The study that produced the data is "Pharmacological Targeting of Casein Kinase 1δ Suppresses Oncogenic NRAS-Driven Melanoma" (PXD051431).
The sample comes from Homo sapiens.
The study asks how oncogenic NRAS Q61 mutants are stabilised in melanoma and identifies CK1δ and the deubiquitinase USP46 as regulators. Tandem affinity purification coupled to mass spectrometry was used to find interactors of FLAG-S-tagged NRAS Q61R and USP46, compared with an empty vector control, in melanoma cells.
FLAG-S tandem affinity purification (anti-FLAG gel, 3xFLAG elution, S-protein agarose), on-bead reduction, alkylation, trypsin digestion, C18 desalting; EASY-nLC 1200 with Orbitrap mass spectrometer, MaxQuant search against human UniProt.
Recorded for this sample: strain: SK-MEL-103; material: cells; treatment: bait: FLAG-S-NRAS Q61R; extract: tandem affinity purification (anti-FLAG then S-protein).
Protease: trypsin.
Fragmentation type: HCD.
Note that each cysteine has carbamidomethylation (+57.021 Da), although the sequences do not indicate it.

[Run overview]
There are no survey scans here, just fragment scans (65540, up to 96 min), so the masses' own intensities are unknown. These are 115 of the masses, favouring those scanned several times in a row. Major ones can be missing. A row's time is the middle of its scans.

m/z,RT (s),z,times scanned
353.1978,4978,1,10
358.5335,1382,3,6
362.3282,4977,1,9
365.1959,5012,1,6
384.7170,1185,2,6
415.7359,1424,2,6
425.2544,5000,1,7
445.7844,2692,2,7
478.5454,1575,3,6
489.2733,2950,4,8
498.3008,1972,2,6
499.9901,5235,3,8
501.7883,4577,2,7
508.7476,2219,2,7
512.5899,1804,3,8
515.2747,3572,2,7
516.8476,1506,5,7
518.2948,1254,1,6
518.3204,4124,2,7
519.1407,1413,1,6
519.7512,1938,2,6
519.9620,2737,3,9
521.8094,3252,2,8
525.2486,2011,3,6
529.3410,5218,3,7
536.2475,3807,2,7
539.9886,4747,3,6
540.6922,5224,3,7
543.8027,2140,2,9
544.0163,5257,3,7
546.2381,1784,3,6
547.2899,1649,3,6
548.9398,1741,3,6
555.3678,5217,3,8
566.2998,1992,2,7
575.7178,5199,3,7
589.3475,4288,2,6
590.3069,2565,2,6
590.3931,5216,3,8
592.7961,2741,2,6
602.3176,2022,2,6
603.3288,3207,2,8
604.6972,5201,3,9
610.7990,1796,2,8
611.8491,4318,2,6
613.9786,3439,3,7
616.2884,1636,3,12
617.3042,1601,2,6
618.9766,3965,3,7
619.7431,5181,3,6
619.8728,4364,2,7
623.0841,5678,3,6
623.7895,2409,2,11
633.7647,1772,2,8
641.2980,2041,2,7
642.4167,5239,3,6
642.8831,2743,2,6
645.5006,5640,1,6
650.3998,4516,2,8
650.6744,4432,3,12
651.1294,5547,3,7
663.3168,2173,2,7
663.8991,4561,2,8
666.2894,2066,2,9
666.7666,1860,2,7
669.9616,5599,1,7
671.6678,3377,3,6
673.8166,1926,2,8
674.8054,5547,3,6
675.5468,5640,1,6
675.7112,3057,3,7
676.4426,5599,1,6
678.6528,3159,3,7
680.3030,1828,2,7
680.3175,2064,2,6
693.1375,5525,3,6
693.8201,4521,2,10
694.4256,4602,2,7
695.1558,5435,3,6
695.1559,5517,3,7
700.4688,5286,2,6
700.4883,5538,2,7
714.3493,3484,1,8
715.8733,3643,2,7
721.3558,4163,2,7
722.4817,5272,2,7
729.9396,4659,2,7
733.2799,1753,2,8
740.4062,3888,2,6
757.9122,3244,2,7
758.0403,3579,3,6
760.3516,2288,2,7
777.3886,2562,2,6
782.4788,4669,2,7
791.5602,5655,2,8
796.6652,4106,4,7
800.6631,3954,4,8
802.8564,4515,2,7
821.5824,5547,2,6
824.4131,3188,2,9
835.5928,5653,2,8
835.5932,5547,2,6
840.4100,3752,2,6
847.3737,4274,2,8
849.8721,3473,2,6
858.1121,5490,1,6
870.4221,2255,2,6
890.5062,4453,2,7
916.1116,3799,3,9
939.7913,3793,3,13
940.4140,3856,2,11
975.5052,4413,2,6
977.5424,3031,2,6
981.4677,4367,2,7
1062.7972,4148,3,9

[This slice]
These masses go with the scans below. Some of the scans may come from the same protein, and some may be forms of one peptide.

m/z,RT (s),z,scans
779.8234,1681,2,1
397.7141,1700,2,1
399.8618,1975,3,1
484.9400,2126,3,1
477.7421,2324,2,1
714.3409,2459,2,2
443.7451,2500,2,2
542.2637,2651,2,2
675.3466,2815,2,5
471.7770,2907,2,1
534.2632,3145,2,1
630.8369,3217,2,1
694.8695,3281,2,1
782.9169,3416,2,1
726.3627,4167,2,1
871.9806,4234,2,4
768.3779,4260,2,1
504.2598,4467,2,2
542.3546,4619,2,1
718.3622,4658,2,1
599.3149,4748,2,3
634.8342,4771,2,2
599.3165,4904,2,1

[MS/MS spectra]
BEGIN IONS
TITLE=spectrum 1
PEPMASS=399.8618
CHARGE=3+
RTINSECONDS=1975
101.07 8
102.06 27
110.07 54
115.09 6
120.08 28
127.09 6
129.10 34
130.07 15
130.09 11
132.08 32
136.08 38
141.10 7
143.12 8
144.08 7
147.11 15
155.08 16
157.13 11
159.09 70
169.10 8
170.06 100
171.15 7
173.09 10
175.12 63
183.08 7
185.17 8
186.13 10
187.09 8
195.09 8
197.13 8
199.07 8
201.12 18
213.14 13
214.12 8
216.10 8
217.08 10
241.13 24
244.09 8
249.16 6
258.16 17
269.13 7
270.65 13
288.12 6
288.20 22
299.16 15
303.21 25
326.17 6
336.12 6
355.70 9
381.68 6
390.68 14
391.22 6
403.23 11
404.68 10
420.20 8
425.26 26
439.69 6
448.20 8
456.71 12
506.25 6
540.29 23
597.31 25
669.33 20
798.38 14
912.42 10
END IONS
Rank 1: WVNEEDHLR
Estimated probability: 99%
From: Creatine kinase B-type (CKB, P12277) (or a close relative)
Fragment assignments: 159.09 [W immonium], 175.12 [y1], 110.07 [H immonium], 102.06 [E immonium], 425.26 [y3], 540.29 [y4], 288.20 [y2], 669.33 [y5], 258.16 [a2], 798.38 [y6], 390.68 [y6-H2O²⁺], 213.14 [y3²⁺], 270.65 [y4²⁺], 456.71 [y7²⁺], 912.42 [y7], 448.20 [y7-NH3²⁺], 326.17 [y5-H2O²⁺], 506.25 [y8²⁺]

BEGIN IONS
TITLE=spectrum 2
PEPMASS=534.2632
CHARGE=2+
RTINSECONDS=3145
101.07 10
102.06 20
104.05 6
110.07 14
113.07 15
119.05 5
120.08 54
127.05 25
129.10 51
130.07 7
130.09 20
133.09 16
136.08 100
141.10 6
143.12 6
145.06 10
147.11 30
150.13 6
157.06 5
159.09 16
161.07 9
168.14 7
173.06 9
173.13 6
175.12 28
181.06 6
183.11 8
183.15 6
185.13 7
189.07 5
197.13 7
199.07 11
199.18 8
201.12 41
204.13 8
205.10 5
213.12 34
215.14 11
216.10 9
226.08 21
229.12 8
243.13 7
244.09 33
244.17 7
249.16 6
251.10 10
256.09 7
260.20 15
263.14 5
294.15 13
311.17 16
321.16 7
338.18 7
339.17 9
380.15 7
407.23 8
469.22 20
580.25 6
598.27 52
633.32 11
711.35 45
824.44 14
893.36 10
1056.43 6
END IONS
Rank 1: ENIIEMYR
Estimated probability: 99%
From: Myosin-10 (MYH10, P35580)
Fragment assignments: 136.08 [Y immonium], 598.27 [y4], 711.35 [y5], 244.09 [b2], 175.12 [y1], 226.08 [b2-H2O], 469.22 [y3], 102.06 [a1], 824.44 [y6], 216.10 [a2], 339.17 [b3-H2O], 321.16 [y2-NH3], 338.18 [y2], 580.25 [y4-H2O], 104.05 [M immonium]

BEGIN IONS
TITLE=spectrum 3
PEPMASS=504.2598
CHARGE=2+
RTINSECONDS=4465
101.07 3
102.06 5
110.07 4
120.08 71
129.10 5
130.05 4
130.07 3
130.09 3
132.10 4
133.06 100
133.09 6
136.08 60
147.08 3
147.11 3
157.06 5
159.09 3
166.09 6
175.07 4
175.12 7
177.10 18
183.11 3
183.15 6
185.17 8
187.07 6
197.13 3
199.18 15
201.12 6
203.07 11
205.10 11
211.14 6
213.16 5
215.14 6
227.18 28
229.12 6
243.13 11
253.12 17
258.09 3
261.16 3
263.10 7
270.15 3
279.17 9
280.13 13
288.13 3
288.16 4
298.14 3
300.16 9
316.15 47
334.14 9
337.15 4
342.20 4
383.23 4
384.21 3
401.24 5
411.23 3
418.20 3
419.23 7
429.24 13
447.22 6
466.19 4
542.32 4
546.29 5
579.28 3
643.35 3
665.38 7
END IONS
Rank 1: SDLLLEGFN
Estimated probability: 99%
From: Myosin-10 (MYH10, P35580) (or a close relative)
Fragment assignments: 133.06 [y1], 120.08 [F immonium], 316.15 [b3], 227.18 [internal LL], 177.10 [internal GF-CO], 199.18 [internal LL-CO], 429.24 [b4], 280.13 [y2], 243.13 [internal LE], 205.10 [internal GF], 203.07 [b2], 300.16 [internal LEG], 334.14 [internal EGF], 263.10 [y2-NH3], 215.14 [internal LE-CO], 187.07 [internal EG], 229.12 [internal DL], 201.12 [internal DL-CO], 447.22 [internal LEGF], 102.06 [E immonium], 401.24 [a4], 175.07 [a2], 337.15 [y3], 466.19 [y4], 342.20 [internal DLL], 542.32 [b5], 579.28 [y5], 298.14 [b3-H2O], 411.23 [b4-H2O]

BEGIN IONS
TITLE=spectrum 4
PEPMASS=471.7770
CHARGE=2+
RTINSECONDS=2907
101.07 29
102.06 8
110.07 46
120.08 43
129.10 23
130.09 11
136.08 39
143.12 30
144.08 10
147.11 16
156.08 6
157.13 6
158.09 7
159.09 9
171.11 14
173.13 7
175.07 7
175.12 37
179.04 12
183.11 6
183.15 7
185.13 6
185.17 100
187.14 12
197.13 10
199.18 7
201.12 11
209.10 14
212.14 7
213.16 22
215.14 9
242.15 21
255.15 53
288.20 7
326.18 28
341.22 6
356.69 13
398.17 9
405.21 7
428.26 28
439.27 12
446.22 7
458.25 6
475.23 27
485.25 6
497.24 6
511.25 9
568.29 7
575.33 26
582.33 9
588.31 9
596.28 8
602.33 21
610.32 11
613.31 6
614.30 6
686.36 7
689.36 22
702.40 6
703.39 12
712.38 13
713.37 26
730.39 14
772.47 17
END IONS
Rank 1: VIQYLAHV
Estimated probability: 99%
From: Myosin-10 (MYH10, P35580) (or a close relative)
Fragment assignments: 185.17 [a2], 255.15 [y2], 110.07 [H immonium], 136.08 [Y immonium], 101.07 [Q immonium], 326.18 [y3], 713.37 [y6-NH3], 213.16 [b2], 602.33 [y5], 730.39 [y6], 439.27 [y4], 405.21 [internal IQY], 341.22 [b3], 485.25 [internal YLAH]

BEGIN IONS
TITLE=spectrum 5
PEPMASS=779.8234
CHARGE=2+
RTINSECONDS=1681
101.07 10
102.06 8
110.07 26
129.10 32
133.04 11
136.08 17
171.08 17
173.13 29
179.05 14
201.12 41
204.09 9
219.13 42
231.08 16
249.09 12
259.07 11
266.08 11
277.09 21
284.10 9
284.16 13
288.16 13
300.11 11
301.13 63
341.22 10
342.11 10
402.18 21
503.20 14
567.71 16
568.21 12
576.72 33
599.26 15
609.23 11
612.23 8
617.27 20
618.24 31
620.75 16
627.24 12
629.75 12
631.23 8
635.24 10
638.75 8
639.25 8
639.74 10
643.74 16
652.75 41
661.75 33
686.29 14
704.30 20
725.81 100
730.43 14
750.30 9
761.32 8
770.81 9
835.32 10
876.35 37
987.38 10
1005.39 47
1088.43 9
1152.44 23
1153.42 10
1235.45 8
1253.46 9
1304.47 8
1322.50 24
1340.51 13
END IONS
Rank 1: YHTSQSGDEM(ox)TSLS
Estimated probability: 99%
From: Heat shock protein HSP 90-beta (HSP90AB1, P08238)
Fragment assignments: 301.13 [b2], 1005.39 [b9], 219.13 [y2], 201.12 [y2-H2O], 876.35 [b8], 576.72 [b10²⁺], 661.75 [b12-H2O²⁺], 618.24 [b11-H2O²⁺], 110.07 [H immonium], 1322.50 [b12-H2O], 1152.44 [b10], 402.18 [b3], 277.09 [internal EM(ox)], 704.30 [b6], 617.27 [b5], 136.08 [Y immonium], 567.71 [b10-H2O²⁺], 231.08 [internal M(ox)T-H2O], 599.26 [b5-H2O], 686.29 [b6-H2O], 503.20 [b9²⁺], 288.16 [y3-H2O], 1340.51 [b12], 568.21 [b10-NH3²⁺], 249.09 [internal M(ox)T], 627.24 [b11²⁺], 259.07 [internal EM(ox)-H2O], 101.07 [Q immonium], 987.38 [b9-H2O], 1088.43 [b10-CH4SO], 770.81 [prec-H2O²⁺], 1253.46 [b11], 102.06 [E immonium], 1235.45 [b11-H2O], 761.32 [b7]

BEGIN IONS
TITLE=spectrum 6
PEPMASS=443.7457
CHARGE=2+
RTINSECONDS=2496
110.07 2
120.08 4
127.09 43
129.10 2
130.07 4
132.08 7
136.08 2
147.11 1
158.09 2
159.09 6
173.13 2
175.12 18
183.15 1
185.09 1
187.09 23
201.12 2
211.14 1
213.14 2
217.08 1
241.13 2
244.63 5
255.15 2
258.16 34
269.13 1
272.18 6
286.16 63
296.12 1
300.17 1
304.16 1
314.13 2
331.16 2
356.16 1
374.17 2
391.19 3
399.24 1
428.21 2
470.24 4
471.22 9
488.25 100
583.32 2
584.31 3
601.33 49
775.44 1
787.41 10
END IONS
Rank 1: VWIPSER
Estimated probability: 99%
From: Myosin-10 (MYH10, P35580)
Fragment assignments: 488.25 [y4], 286.16 [b2], 601.33 [y5], 258.16 [a2], 175.12 [y1], 787.41 [y6], 471.22 [y4-NH3], 272.18 [internal WI-CO], 159.09 [W immonium], 244.63 [y4²⁺], 470.24 [y4-H2O], 391.19 [y3], 584.31 [y5-NH3], 374.17 [y3-NH3], 583.32 [b5], 158.09 [y1-NH3], 314.13 [internal PSE], 304.16 [y2], 296.12 [internal PSE-H2O], 183.15 [internal IP-CO], 300.17 [internal WI], 211.14 [internal IP], 185.09 [internal PS], 399.24 [b3], 217.08 [internal SE]

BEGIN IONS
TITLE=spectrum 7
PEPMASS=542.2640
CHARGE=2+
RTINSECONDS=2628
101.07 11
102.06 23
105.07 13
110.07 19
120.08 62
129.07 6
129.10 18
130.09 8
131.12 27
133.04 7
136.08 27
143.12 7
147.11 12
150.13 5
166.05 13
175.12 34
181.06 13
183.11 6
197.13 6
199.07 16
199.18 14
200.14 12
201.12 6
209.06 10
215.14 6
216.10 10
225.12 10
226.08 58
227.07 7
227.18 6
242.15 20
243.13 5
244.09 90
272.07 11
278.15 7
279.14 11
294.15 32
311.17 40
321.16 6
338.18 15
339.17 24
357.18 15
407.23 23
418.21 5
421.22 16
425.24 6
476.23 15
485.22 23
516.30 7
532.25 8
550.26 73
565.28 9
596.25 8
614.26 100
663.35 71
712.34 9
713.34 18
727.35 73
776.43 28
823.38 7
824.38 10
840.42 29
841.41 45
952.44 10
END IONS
Compared with scan 2, the neutral mass is about 16.00 Da heavier. The peaks in common include scan 2's b2, y1 and y2. Moved by the same mass: that scan's y3 to 485.22, y4 to 614.26, y5 to 727.35.
Rank 1: ENIIEM(ox)YR
Estimated probability: 99%
From: Myosin-10 (MYH10, P35580)
Fragment assignments: 614.26 [y4], 244.09 [b2], 550.26 [y4-CH4SO], 727.35 [y5], 663.35 [y5-CH4SO], 226.08 [b2-H2O], 175.12 [y1], 776.43 [y6-CH4SO], 136.08 [Y immonium], 339.17 [b3-H2O], 485.22 [y3], 102.06 [a1], 421.22 [y3-CH4SO], 338.18 [y2], 357.18 [b3], 199.18 [internal II-CO], 216.10 [a2], 596.25 [y4-H2O], 227.07 [b2-NH3], 321.16 [y2-NH3], 227.18 [internal II]

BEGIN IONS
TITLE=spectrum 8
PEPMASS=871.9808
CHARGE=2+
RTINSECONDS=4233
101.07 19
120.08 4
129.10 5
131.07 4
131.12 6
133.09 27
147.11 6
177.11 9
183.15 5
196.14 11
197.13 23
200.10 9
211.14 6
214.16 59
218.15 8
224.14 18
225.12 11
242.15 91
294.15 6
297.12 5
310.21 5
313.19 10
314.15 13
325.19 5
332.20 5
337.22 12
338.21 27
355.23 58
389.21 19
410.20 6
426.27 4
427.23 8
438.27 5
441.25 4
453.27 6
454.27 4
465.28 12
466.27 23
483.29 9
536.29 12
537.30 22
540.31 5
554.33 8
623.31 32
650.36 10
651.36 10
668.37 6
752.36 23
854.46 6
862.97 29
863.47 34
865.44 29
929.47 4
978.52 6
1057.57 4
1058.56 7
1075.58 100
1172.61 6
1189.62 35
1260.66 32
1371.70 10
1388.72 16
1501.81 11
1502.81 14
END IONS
Rank 1: QLLQANPILESFGNAK
Estimated probability: 99%
From: Myosin-10 (MYH10, P35580)
Fragment assignments: 1075.58 [y10], 242.15 [b2], 214.16 [a2], 355.23 [b3], 1189.62 [y11], 863.47 [prec-H2O²⁺ isotope], 1260.66 [y12], 623.31 [y6], 862.97 [prec-H2O²⁺], 865.44 [y8], 338.21 [b3-NH3], 752.36 [y7], 466.27 [b4-NH3], 537.30 [b5-NH3], 101.07 [a1], 389.21 [y4], 224.14 [b2-H2O], 1388.72 [y13], 1502.81 [y14 isotope], 314.15 [internal QAN], 337.22 [b3-H2O], 465.28 [b4-H2O], 1501.81 [y14], 225.12 [b2-NH3], 313.19 [internal LQA], 1371.70 [y13-NH3], 650.36 [b6-H2O], 200.10 [internal QA], 483.29 [b4], 554.33 [b5], 427.23 [internal LQAN], 218.15 [y2], 1058.56 [y10-NH3], 668.37 [b6], 453.27 [internal PILE], 978.52 [y9], 147.11 [y1], 1172.61 [y11-NH3], 211.14 [internal PI], 438.27 [internal NPIL], 332.20 [y3], 183.15 [internal PI-CO], 325.19 [internal NPI], 129.10 [y1-H2O], 426.27 [internal LLQA], 120.08 [F immonium], 1057.57 [y10-H2O]

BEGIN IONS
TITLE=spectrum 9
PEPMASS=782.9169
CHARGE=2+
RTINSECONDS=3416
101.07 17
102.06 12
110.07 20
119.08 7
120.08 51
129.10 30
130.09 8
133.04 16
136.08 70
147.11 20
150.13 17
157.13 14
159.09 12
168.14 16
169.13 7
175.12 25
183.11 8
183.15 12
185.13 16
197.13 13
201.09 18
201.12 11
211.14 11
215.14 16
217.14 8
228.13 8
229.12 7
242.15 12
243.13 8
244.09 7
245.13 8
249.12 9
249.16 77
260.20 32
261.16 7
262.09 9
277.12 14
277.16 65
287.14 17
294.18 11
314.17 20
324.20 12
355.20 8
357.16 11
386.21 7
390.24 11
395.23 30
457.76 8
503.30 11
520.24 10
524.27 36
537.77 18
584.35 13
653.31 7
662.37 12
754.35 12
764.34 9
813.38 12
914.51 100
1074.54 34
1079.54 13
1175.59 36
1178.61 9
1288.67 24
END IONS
Rank 1: YILTCPSNLGTGLR
Estimated probability: 90%
From: Creatine kinase B-type (CKB, P12277) (or a close relative)
Fragment assignments: 914.51 [y9], 249.16 [a2], 136.08 [Y immonium], 277.16 [b2], 1175.59 [y11], 1074.54 [y10], 175.12 [y1], 1288.67 [y12], 537.77 [y10²⁺], 133.04 [C(cam) immonium], 390.24 [b3], 503.30 [y5], 457.76 [y9²⁺], 386.21 [internal NLGT]

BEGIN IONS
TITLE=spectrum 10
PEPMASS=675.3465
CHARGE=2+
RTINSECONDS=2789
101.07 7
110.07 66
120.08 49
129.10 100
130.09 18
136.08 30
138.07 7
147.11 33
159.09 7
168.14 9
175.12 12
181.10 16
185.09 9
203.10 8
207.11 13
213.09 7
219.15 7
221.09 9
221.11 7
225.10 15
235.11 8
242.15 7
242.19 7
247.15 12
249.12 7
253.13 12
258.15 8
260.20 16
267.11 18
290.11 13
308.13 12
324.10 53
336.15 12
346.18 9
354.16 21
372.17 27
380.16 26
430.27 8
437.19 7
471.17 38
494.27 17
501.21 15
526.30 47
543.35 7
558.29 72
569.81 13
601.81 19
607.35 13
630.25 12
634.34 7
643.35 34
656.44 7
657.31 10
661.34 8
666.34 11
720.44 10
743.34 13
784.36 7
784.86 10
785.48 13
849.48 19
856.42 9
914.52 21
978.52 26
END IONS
Rank 1: FSHEEILSM(ox)LK
Estimated probability: 99%
From: Myosin-10 (MYH10, P35580)
Fragment assignments: 129.10 [y1-H2O], 558.29 [y9²⁺], 110.07 [H immonium], 120.08 [F immonium], 526.30 [y9-CH4SO²⁺], 643.35 [prec-CH4SO²⁺], 147.11 [y1], 372.17 [b3], 978.52 [y8], 914.52 [y8-CH4SO], 354.16 [b3-H2O], 601.81 [y10²⁺], 849.48 [y7], 130.09 [y1-NH3], 267.11 [internal HE], 494.27 [y4], 260.20 [y2], 225.10 [internal SH], 501.21 [b4], 207.11 [a2], 785.48 [y7-CH4SO], 607.35 [y5], 743.34 [b6], 569.81 [y10-CH4SO²⁺], 630.25 [b5], 666.34 [prec-H2O²⁺], 720.44 [y6], 856.42 [b7], 235.11 [b2], 430.27 [y4-CH4SO], 242.19 [y2-H2O], 656.44 [y6-CH4SO], 543.35 [y5-CH4SO]

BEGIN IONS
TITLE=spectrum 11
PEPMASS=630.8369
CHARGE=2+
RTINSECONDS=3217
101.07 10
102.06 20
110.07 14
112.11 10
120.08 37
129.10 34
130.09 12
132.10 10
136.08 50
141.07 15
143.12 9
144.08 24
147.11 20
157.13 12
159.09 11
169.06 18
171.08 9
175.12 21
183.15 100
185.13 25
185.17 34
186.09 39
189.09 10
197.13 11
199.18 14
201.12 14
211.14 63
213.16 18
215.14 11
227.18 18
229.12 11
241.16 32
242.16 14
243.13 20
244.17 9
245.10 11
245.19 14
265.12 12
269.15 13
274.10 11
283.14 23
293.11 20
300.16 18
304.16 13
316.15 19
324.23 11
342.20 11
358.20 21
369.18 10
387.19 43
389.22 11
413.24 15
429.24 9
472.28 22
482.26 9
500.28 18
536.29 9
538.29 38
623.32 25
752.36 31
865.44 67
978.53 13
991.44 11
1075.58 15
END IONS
Relative to scan 8, the neutral mass is about 482.29 Da lighter. Shared peaks include that scan's y1, y4, y6, y7, y8, y9 and y10. Moved by the same mass: that scan's b6 to 186.09 (b2 here).
Rank 1: ANPILESFGNAK
Estimated probability: 99%
From: Myosin-10 (MYH10, P35580)
Fragment assignments: 865.44 [y8], 186.09 [b2], 538.29 [y10²⁺], 120.08 [F immonium], 129.10 [y1-H2O], 752.36 [y7], 623.32 [y6], 283.14 [b3], 147.11 [y1], 102.06 [E immonium], 169.06 [b2-NH3], 1075.58 [y10], 201.12 [y2-NH3], 978.53 [y9], 130.09 [y1-NH3], 324.23 [internal PIL], 389.22 [y4], 536.29 [y5]

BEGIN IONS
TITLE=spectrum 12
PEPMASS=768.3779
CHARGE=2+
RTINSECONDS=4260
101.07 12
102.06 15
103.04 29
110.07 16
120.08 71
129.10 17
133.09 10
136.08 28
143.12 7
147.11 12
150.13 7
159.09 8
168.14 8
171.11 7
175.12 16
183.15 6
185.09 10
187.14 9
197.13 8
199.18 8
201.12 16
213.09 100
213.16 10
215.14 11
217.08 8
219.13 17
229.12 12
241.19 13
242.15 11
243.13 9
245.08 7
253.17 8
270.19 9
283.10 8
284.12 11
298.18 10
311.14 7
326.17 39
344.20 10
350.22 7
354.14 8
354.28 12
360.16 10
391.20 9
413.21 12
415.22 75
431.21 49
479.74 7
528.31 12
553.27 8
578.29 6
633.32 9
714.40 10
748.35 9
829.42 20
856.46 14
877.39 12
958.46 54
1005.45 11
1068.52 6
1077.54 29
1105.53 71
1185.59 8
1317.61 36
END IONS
Rank 1: LRFPAEDEFPDLS
Estimated probability: 99%
From: Creatine kinase B-type (CKB, P12277)
Fragment assignments: 213.09 [internal PD], 415.22 [b7²⁺], 1105.53 [b9], 120.08 [F immonium], 958.46 [b8], 431.21 [y4], 326.17 [internal PDL], 1317.61 [b11], 1077.54 [a9], 829.42 [b7], 219.13 [y2], 201.12 [y2-H2O], 102.06 [E immonium], 229.12 [internal DL], 413.21 [y4-H2O], 185.09 [internal PD-CO], 360.16 [internal FPD], 714.40 [b6], 270.19 [b2], 553.27 [b9²⁺], 253.17 [b2-NH3], 217.08 [internal ED-CO], 479.74 [b8²⁺], 245.08 [internal ED]

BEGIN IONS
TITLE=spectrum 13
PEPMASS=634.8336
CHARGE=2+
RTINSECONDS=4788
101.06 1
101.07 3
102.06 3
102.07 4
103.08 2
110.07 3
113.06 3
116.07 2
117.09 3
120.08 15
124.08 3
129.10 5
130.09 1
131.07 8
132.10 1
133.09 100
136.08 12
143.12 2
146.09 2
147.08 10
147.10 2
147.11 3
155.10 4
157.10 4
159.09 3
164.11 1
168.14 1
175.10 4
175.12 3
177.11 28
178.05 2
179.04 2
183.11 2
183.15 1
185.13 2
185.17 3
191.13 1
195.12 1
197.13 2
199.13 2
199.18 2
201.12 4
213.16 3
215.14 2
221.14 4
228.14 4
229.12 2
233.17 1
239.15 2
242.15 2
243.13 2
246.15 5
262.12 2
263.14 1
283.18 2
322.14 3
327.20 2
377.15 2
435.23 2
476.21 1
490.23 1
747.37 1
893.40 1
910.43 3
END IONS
Rank 1: INFDVTGYIVGA
Estimated probability: 85%
Not ruled out: something unlisted - 15%
From: Myosin-10 (MYH10, P35580) (or a close relative)
Fragment assignments: 120.08 [F immonium], 136.08 [Y immonium], 147.08 [y2], 246.15 [y3], 228.14 [b2], 910.43 [b8], 747.37 [b7], 893.40 [b8-NH3], 490.23 [b4]

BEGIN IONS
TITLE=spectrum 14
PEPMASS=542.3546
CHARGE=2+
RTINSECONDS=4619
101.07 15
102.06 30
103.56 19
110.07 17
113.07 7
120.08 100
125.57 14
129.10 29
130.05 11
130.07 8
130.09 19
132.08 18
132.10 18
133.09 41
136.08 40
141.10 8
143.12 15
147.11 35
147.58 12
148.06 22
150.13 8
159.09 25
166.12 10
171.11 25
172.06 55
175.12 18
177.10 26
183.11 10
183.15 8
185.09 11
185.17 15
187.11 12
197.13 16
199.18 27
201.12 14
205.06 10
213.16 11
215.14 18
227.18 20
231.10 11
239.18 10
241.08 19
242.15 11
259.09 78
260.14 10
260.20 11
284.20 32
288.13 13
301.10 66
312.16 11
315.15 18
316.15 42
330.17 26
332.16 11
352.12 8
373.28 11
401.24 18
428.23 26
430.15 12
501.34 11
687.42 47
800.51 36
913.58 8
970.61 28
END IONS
Rank 1: LGLLWQIIK
Estimated probability: 99%
From: Plastin-3 (PLS3, P13797) (or a close relative)
Fragment assignments: 687.42 [y5], 800.51 [y6], 147.11 [y1], 284.20 [b3], 129.10 [y1-H2O], 970.61 [y8], 428.23 [internal LWQ], 159.09 [W immonium], 171.11 [b2], 130.09 [y1-NH3], 143.12 [a2], 101.07 [Q immonium], 260.20 [y2], 501.34 [y4], 373.28 [y3]

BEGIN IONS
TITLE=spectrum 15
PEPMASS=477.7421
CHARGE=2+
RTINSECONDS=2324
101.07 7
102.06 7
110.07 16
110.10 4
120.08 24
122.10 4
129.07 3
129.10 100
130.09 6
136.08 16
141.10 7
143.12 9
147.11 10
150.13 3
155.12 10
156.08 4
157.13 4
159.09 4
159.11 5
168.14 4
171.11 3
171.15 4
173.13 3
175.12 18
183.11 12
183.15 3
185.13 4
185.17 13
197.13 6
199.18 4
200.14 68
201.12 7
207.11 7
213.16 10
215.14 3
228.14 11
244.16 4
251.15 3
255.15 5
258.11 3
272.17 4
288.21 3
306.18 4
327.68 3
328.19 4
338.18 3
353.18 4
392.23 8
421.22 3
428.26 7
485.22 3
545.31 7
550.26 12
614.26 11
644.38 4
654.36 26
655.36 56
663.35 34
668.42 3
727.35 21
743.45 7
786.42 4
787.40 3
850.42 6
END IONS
Relative to scan 7, the neutral mass is about 129.04 Da lighter. Recurring here: that scan's y1, y2, y3, y4 and y5. Moved by the same mass: that scan's b3 to 228.14 (b2 here).
Rank 1: NIIEM(ox)YR
Estimated probability: 80%
Not ruled out: something unlisted - 20%
From: Myosin-10 (MYH10, P35580), if the peptide is right
Fragment assignments: 200.14 [a2], 663.35 [y5-CH4SO], 727.35 [y5], 175.12 [y1], 136.08 [Y immonium], 550.26 [y4-CH4SO], 228.14 [b2], 614.26 [y4], 102.06 [E immonium], 338.18 [y2], 421.22 [y3-CH4SO], 485.22 [y3]

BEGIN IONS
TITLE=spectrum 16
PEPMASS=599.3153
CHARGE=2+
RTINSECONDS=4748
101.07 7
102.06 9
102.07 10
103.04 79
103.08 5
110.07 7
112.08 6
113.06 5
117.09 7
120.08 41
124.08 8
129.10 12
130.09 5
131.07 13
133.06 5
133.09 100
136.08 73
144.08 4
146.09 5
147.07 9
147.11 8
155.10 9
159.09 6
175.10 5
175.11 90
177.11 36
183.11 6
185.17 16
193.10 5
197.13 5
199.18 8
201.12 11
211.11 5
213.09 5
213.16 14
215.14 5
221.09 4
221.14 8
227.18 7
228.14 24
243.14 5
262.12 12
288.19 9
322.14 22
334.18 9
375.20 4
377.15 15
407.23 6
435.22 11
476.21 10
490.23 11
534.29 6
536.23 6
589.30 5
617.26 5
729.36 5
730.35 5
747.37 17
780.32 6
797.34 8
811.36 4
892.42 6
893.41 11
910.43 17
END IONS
Relative to scan 13, the neutral mass is about 71.04 Da lighter. Recurring here: scan 13's b2, b4, b7 and b8. Shifted by that mass: that scan's y3 to 175.11 (y2 here).
Rank 1: INFDVTGYIVG
Estimated probability: 99%
From: Myosin-10 (MYH10, P35580) (or a close relative)
Fragment assignments: 175.11 [y2], 136.08 [Y immonium], 120.08 [F immonium], 228.14 [b2], 322.14 [internal TGY], 910.43 [b8], 747.37 [b7], 377.15 [internal NFD], 893.41 [b8-NH3], 435.22 [internal TGYI], 490.23 [b4], 476.21 [internal NFDV], 334.18 [internal GYI], 288.19 [y3], 892.42 [b8-H2O], 729.36 [b7-H2O], 589.30 [b5], 730.35 [b7-NH3], 211.11 [b2-NH3], 375.20 [b3]

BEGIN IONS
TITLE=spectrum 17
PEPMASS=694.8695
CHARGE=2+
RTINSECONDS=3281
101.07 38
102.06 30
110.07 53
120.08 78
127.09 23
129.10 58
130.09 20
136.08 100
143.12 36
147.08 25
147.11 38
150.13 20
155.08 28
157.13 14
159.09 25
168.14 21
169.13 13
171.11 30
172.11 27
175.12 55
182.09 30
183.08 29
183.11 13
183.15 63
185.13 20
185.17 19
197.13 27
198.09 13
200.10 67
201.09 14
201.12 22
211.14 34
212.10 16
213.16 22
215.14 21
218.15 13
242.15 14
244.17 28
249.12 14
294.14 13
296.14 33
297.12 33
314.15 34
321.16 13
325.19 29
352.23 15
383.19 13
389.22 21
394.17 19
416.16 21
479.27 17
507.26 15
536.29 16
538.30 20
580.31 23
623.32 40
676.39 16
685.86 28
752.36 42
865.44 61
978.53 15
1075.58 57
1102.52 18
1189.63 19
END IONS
Relative to scan 11, the neutral mass is about 128.07 Da heavier. Recurring here: that scan's y4, y5, y6, y7, y8, y9, y10 and y10²⁺. Moved by the same mass: that scan's b2 to 314.15 (b3 here).
Rank 1: QANPILESFGNAK
Estimated probability: 99%
From: Myosin-10 (MYH10, P35580)
Fragment assignments: 120.08 [F immonium], 200.10 [b2], 183.15 [internal PI-CO], 865.44 [y8], 129.10 [y1-H2O], 1075.58 [y10], 752.36 [y7], 623.32 [y6], 147.11 [y1], 101.07 [a1], 211.14 [internal PI], 314.15 [b3], 296.14 [b3-H2O], 297.12 [b3-NH3], 182.09 [b2-H2O], 102.06 [E immonium], 183.08 [b2-NH3], 325.19 [internal NPI], 685.86 [prec-H2O²⁺], 172.11 [a2], 201.12 [y2-NH3], 389.22 [y4], 130.09 [y1-NH3], 538.30 [y10²⁺], 394.17 [b4-NH3], 1189.63 [y11], 212.10 [internal NP], 536.29 [y5], 507.26 [b5-NH3], 978.53 [y9], 218.15 [y2]

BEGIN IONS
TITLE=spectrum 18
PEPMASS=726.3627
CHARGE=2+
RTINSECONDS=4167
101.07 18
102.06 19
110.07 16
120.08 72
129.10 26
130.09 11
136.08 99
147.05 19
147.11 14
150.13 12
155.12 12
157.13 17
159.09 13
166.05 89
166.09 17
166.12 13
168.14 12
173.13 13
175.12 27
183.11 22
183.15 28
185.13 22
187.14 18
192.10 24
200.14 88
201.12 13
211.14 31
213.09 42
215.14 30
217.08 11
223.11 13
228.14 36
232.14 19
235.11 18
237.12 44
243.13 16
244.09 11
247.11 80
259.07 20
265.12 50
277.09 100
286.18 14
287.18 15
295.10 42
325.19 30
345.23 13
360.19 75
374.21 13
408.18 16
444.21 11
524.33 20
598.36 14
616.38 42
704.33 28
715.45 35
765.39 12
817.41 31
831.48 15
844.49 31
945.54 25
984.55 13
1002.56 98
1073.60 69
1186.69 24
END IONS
Rank 1: NLPIYSENIIEM(ox)
Estimated probability: 99%
From: Myosin-10 (MYH10, P35580)
Fragment assignments: 277.09 [y2-H2O], 136.08 [Y immonium], 166.05 [y1], 200.14 [a2], 295.10 [y2], 228.14 [b2], 817.41 [b7], 325.19 [b3], 704.33 [internal PIYSEN], 102.06 [E immonium], 408.18 [y3], 374.21 [internal PIY], 444.21 [internal SENI]

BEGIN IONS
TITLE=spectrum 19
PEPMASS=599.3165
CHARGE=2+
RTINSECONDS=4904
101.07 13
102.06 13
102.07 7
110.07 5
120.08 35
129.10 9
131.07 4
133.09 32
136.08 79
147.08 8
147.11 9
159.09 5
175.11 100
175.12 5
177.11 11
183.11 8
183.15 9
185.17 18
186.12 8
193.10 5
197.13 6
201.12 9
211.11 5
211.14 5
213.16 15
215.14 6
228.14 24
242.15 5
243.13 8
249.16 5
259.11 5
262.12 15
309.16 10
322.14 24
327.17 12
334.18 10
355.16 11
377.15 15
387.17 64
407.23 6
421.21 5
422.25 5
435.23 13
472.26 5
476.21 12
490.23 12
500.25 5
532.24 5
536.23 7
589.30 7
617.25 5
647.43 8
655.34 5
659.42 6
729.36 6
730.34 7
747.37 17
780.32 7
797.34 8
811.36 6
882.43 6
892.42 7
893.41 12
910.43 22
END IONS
Same precursor as scan 16, but 3 min later. Shared peaks include scan 16's b2, b4, b5, b7, b8 and y2.
Rank 1: INFDVTGYIVG
Estimated probability: 99%
From: Myosin-10 (MYH10, P35580) (or a close relative)
Fragment assignments: 175.11 [y2], 136.08 [Y immonium], 120.08 [F immonium], 228.14 [b2], 322.14 [internal TGY], 910.43 [b8], 747.37 [b7], 377.15 [internal NFD], 435.23 [internal TGYI], 490.23 [b4], 893.41 [b8-NH3], 476.21 [internal NFDV], 334.18 [internal GYI], 892.42 [b8-H2O], 730.34 [b7-NH3], 589.30 [b5], 729.36 [b7-H2O], 882.43 [a8], 211.11 [b2-NH3], 421.21 [internal VTGY]

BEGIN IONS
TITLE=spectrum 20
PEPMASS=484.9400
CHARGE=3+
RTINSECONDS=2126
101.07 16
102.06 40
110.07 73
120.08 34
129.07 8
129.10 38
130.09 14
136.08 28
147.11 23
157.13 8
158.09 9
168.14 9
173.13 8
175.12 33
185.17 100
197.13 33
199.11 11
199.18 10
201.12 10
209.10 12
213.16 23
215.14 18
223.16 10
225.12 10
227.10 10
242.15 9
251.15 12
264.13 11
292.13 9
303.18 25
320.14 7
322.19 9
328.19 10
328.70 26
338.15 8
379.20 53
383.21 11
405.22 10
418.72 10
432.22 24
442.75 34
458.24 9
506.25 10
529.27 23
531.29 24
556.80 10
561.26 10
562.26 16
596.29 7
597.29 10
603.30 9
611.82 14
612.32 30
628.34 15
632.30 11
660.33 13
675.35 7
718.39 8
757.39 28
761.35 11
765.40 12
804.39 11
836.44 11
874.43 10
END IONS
Against scan 4, this peptide measures about 510.26 Da heavier. Shared peaks include scan 4's b2. Moved by the same mass: scan 4's y2 to 765.40 (y7 here), y3 to 836.44 (y8 here).
Rank 1: VIQYLAHVASSHK
Estimated probability: 99%
From: Myosin-10 (MYH10, P35580)
Fragment assignments: 185.17 [a2], 110.07 [H immonium], 129.10 [y1-H2O], 612.32 [y11-NH3²⁺], 136.08 [Y immonium], 529.27 [y5], 147.11 [y1], 213.16 [b2], 101.07 [Q immonium], 628.34 [y6], 611.82 [y11-H2O²⁺], 130.09 [y1-NH3], 765.40 [y7], 383.21 [y7²⁺], 836.44 [y8], 405.22 [internal IQY], 556.80 [y10²⁺], 418.72 [y8²⁺], 322.19 [internal LAH], 458.24 [y4]

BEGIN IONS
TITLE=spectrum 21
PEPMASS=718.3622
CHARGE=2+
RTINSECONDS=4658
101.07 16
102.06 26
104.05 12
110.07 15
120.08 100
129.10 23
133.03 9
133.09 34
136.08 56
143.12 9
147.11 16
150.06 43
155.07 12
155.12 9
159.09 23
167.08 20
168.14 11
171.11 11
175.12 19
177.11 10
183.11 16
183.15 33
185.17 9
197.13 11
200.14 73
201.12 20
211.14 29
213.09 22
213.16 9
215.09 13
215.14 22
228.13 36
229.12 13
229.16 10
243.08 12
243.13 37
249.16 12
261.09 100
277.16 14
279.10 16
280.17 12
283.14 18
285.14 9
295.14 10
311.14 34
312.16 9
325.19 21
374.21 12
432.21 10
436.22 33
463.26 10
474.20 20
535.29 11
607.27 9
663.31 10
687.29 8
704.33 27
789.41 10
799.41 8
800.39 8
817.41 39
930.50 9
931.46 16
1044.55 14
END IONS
Compared with scan 18, the neutral mass is about 16.00 Da lighter. The peaks in common include that scan's b2, b3 and b7. Shifted by that mass: that scan's y2 to 279.10.
Rank 1: NLPIYSENIIEM
Estimated probability: 99%
From: Myosin-10 (MYH10, P35580)
Fragment assignments: 261.09 [y2-H2O], 200.14 [a2], 136.08 [Y immonium], 150.06 [y1], 817.41 [b7], 228.13 [b2], 704.33 [internal PIYSEN], 102.06 [E immonium], 325.19 [b3], 279.10 [y2], 931.46 [b8], 1044.55 [b9], 374.21 [internal PIY], 104.05 [M immonium], 789.41 [a7], 800.39 [b7-NH3], 799.41 [b7-H2O]

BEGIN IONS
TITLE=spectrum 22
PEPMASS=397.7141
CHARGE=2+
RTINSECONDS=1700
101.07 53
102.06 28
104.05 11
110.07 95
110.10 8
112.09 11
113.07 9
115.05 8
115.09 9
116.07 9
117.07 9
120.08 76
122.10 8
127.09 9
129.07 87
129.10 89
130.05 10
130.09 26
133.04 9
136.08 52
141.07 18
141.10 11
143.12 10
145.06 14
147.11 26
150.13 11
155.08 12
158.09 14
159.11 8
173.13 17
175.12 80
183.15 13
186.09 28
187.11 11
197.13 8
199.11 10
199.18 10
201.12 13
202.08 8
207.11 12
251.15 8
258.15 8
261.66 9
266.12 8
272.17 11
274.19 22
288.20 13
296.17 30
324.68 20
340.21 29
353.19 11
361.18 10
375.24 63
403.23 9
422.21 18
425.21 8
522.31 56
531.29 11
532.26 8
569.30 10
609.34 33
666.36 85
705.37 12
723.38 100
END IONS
Rank 1: AGGSFTVR
Estimated probability: 99%
From: Heat shock protein HSP 90-beta (HSP90AB1, P08238) (or a close relative)
Fragment assignments: 723.38 [y7], 129.07 [b2], 666.36 [y6], 175.12 [y1], 120.08 [F immonium], 375.24 [y3], 522.31 [y4], 101.07 [a2], 609.34 [y5], 296.17 [y5-H2O²⁺], 186.09 [b3], 274.19 [y2], 324.68 [y6-H2O²⁺], 173.13 [internal TV-CO], 145.06 [internal GS], 158.09 [a3], 201.12 [internal TV], 705.37 [y7-H2O], 353.19 [y7-H2O²⁺], 112.09 [R-NH3 immonium], 117.07 [internal GS-CO], 261.66 [y4²⁺], 115.05 [internal GG], 202.08 [internal GGS]

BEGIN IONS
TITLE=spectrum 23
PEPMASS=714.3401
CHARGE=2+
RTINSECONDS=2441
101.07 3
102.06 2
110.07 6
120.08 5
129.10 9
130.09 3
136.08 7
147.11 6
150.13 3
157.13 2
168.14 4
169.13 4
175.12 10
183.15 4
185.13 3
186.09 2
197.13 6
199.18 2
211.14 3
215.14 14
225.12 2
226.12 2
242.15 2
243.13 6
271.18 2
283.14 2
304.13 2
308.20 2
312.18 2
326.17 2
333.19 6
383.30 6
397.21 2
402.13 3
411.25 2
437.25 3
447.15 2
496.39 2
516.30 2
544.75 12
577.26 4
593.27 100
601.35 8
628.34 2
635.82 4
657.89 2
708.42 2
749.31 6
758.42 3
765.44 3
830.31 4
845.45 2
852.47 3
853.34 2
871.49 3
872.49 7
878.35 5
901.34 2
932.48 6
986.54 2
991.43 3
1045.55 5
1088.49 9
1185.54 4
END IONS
Rank 1: EIPPLEGDEDASR
Estimated probability: 99%
From: Heat shock protein HSP 90-beta (HSP90AB1, P08238) (or a close relative)
Fragment assignments: 593.27 [y11²⁺], 215.14 [a2], 544.75 [y10²⁺], 175.12 [y1], 1088.49 [y10], 333.19 [y3], 243.13 [b2], 749.31 [y7], 878.35 [y8], 1185.54 [y11], 183.15 [internal IP-CO], 577.26 [y5], 991.43 [y9], 211.14 [internal IP], 437.25 [b4], 102.06 [a1], 225.12 [b2-H2O], 397.21 [internal PLEG], 308.20 [internal IPP]

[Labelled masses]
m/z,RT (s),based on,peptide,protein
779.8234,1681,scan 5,YHTSQSGDEM(ox)TSLS,HSP90AB1
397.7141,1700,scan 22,AGGSFTVR,HSP90AB1 (or a close relative)
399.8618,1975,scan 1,WVNEEDHLR,CKB (or a close relative)
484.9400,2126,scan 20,VIQYLAHVASSHK,MYH10
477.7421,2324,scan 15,NIIEM(ox)YR (uncertain),"MYH10, if the peptide is right"
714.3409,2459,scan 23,EIPPLEGDEDASR,HSP90AB1 (or a close relative)
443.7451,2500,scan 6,VWIPSER,MYH10
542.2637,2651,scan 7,ENIIEM(ox)YR,MYH10
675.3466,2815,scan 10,FSHEEILSM(ox)LK,MYH10
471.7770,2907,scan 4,VIQYLAHV,MYH10 (or a close relative)
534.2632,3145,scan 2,ENIIEMYR,MYH10
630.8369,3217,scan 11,ANPILESFGNAK,MYH10
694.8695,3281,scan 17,QANPILESFGNAK,MYH10
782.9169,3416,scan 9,YILTCPSNLGTGLR,CKB (or a close relative)
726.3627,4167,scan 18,NLPIYSENIIEM(ox),MYH10
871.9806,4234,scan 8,QLLQANPILESFGNAK,MYH10
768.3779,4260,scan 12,LRFPAEDEFPDLS,CKB
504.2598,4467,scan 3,SDLLLEGFN,MYH10 (or a close relative)
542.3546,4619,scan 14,LGLLWQIIK,PLS3 (or a close relative)
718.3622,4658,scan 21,NLPIYSENIIEM,MYH10
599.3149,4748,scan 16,INFDVTGYIVG,MYH10 (or a close relative)
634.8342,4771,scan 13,INFDVTGYIVGA,MYH10 (or a close relative)
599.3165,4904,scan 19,INFDVTGYIVG,MYH10 (or a close relative)

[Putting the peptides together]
- Scans 1, 9 and 12: 3 peptides of Creatine kinase B-type (CKB, P12277). These scans cover residues 12-24, 228-236 and 279-292 of its 381 residues. 2 of the peptides could also come from a close relative.
- Scans 2, 3, 4, 6, 7, 8, 10, 11, 13, 16, 17, 18, 19, 20 and 21: 12 peptides of Myosin-10 (MYH10, P35580). These scans cover residues 36-42, 130-143, 191-203, 217-232, 248-259, 297-305 and 338-348 of its 1976 residues. 4 of the peptides could also come from a close relative. Scan 15 may belong here too.
- Scans 5, 22 and 23: 3 peptides of Heat shock protein HSP 90-beta (HSP90AB1, P08238). These scans cover residues 161-168, 457-470 and 707-719 of its 724 residues. 2 of the peptides could also come from a close relative.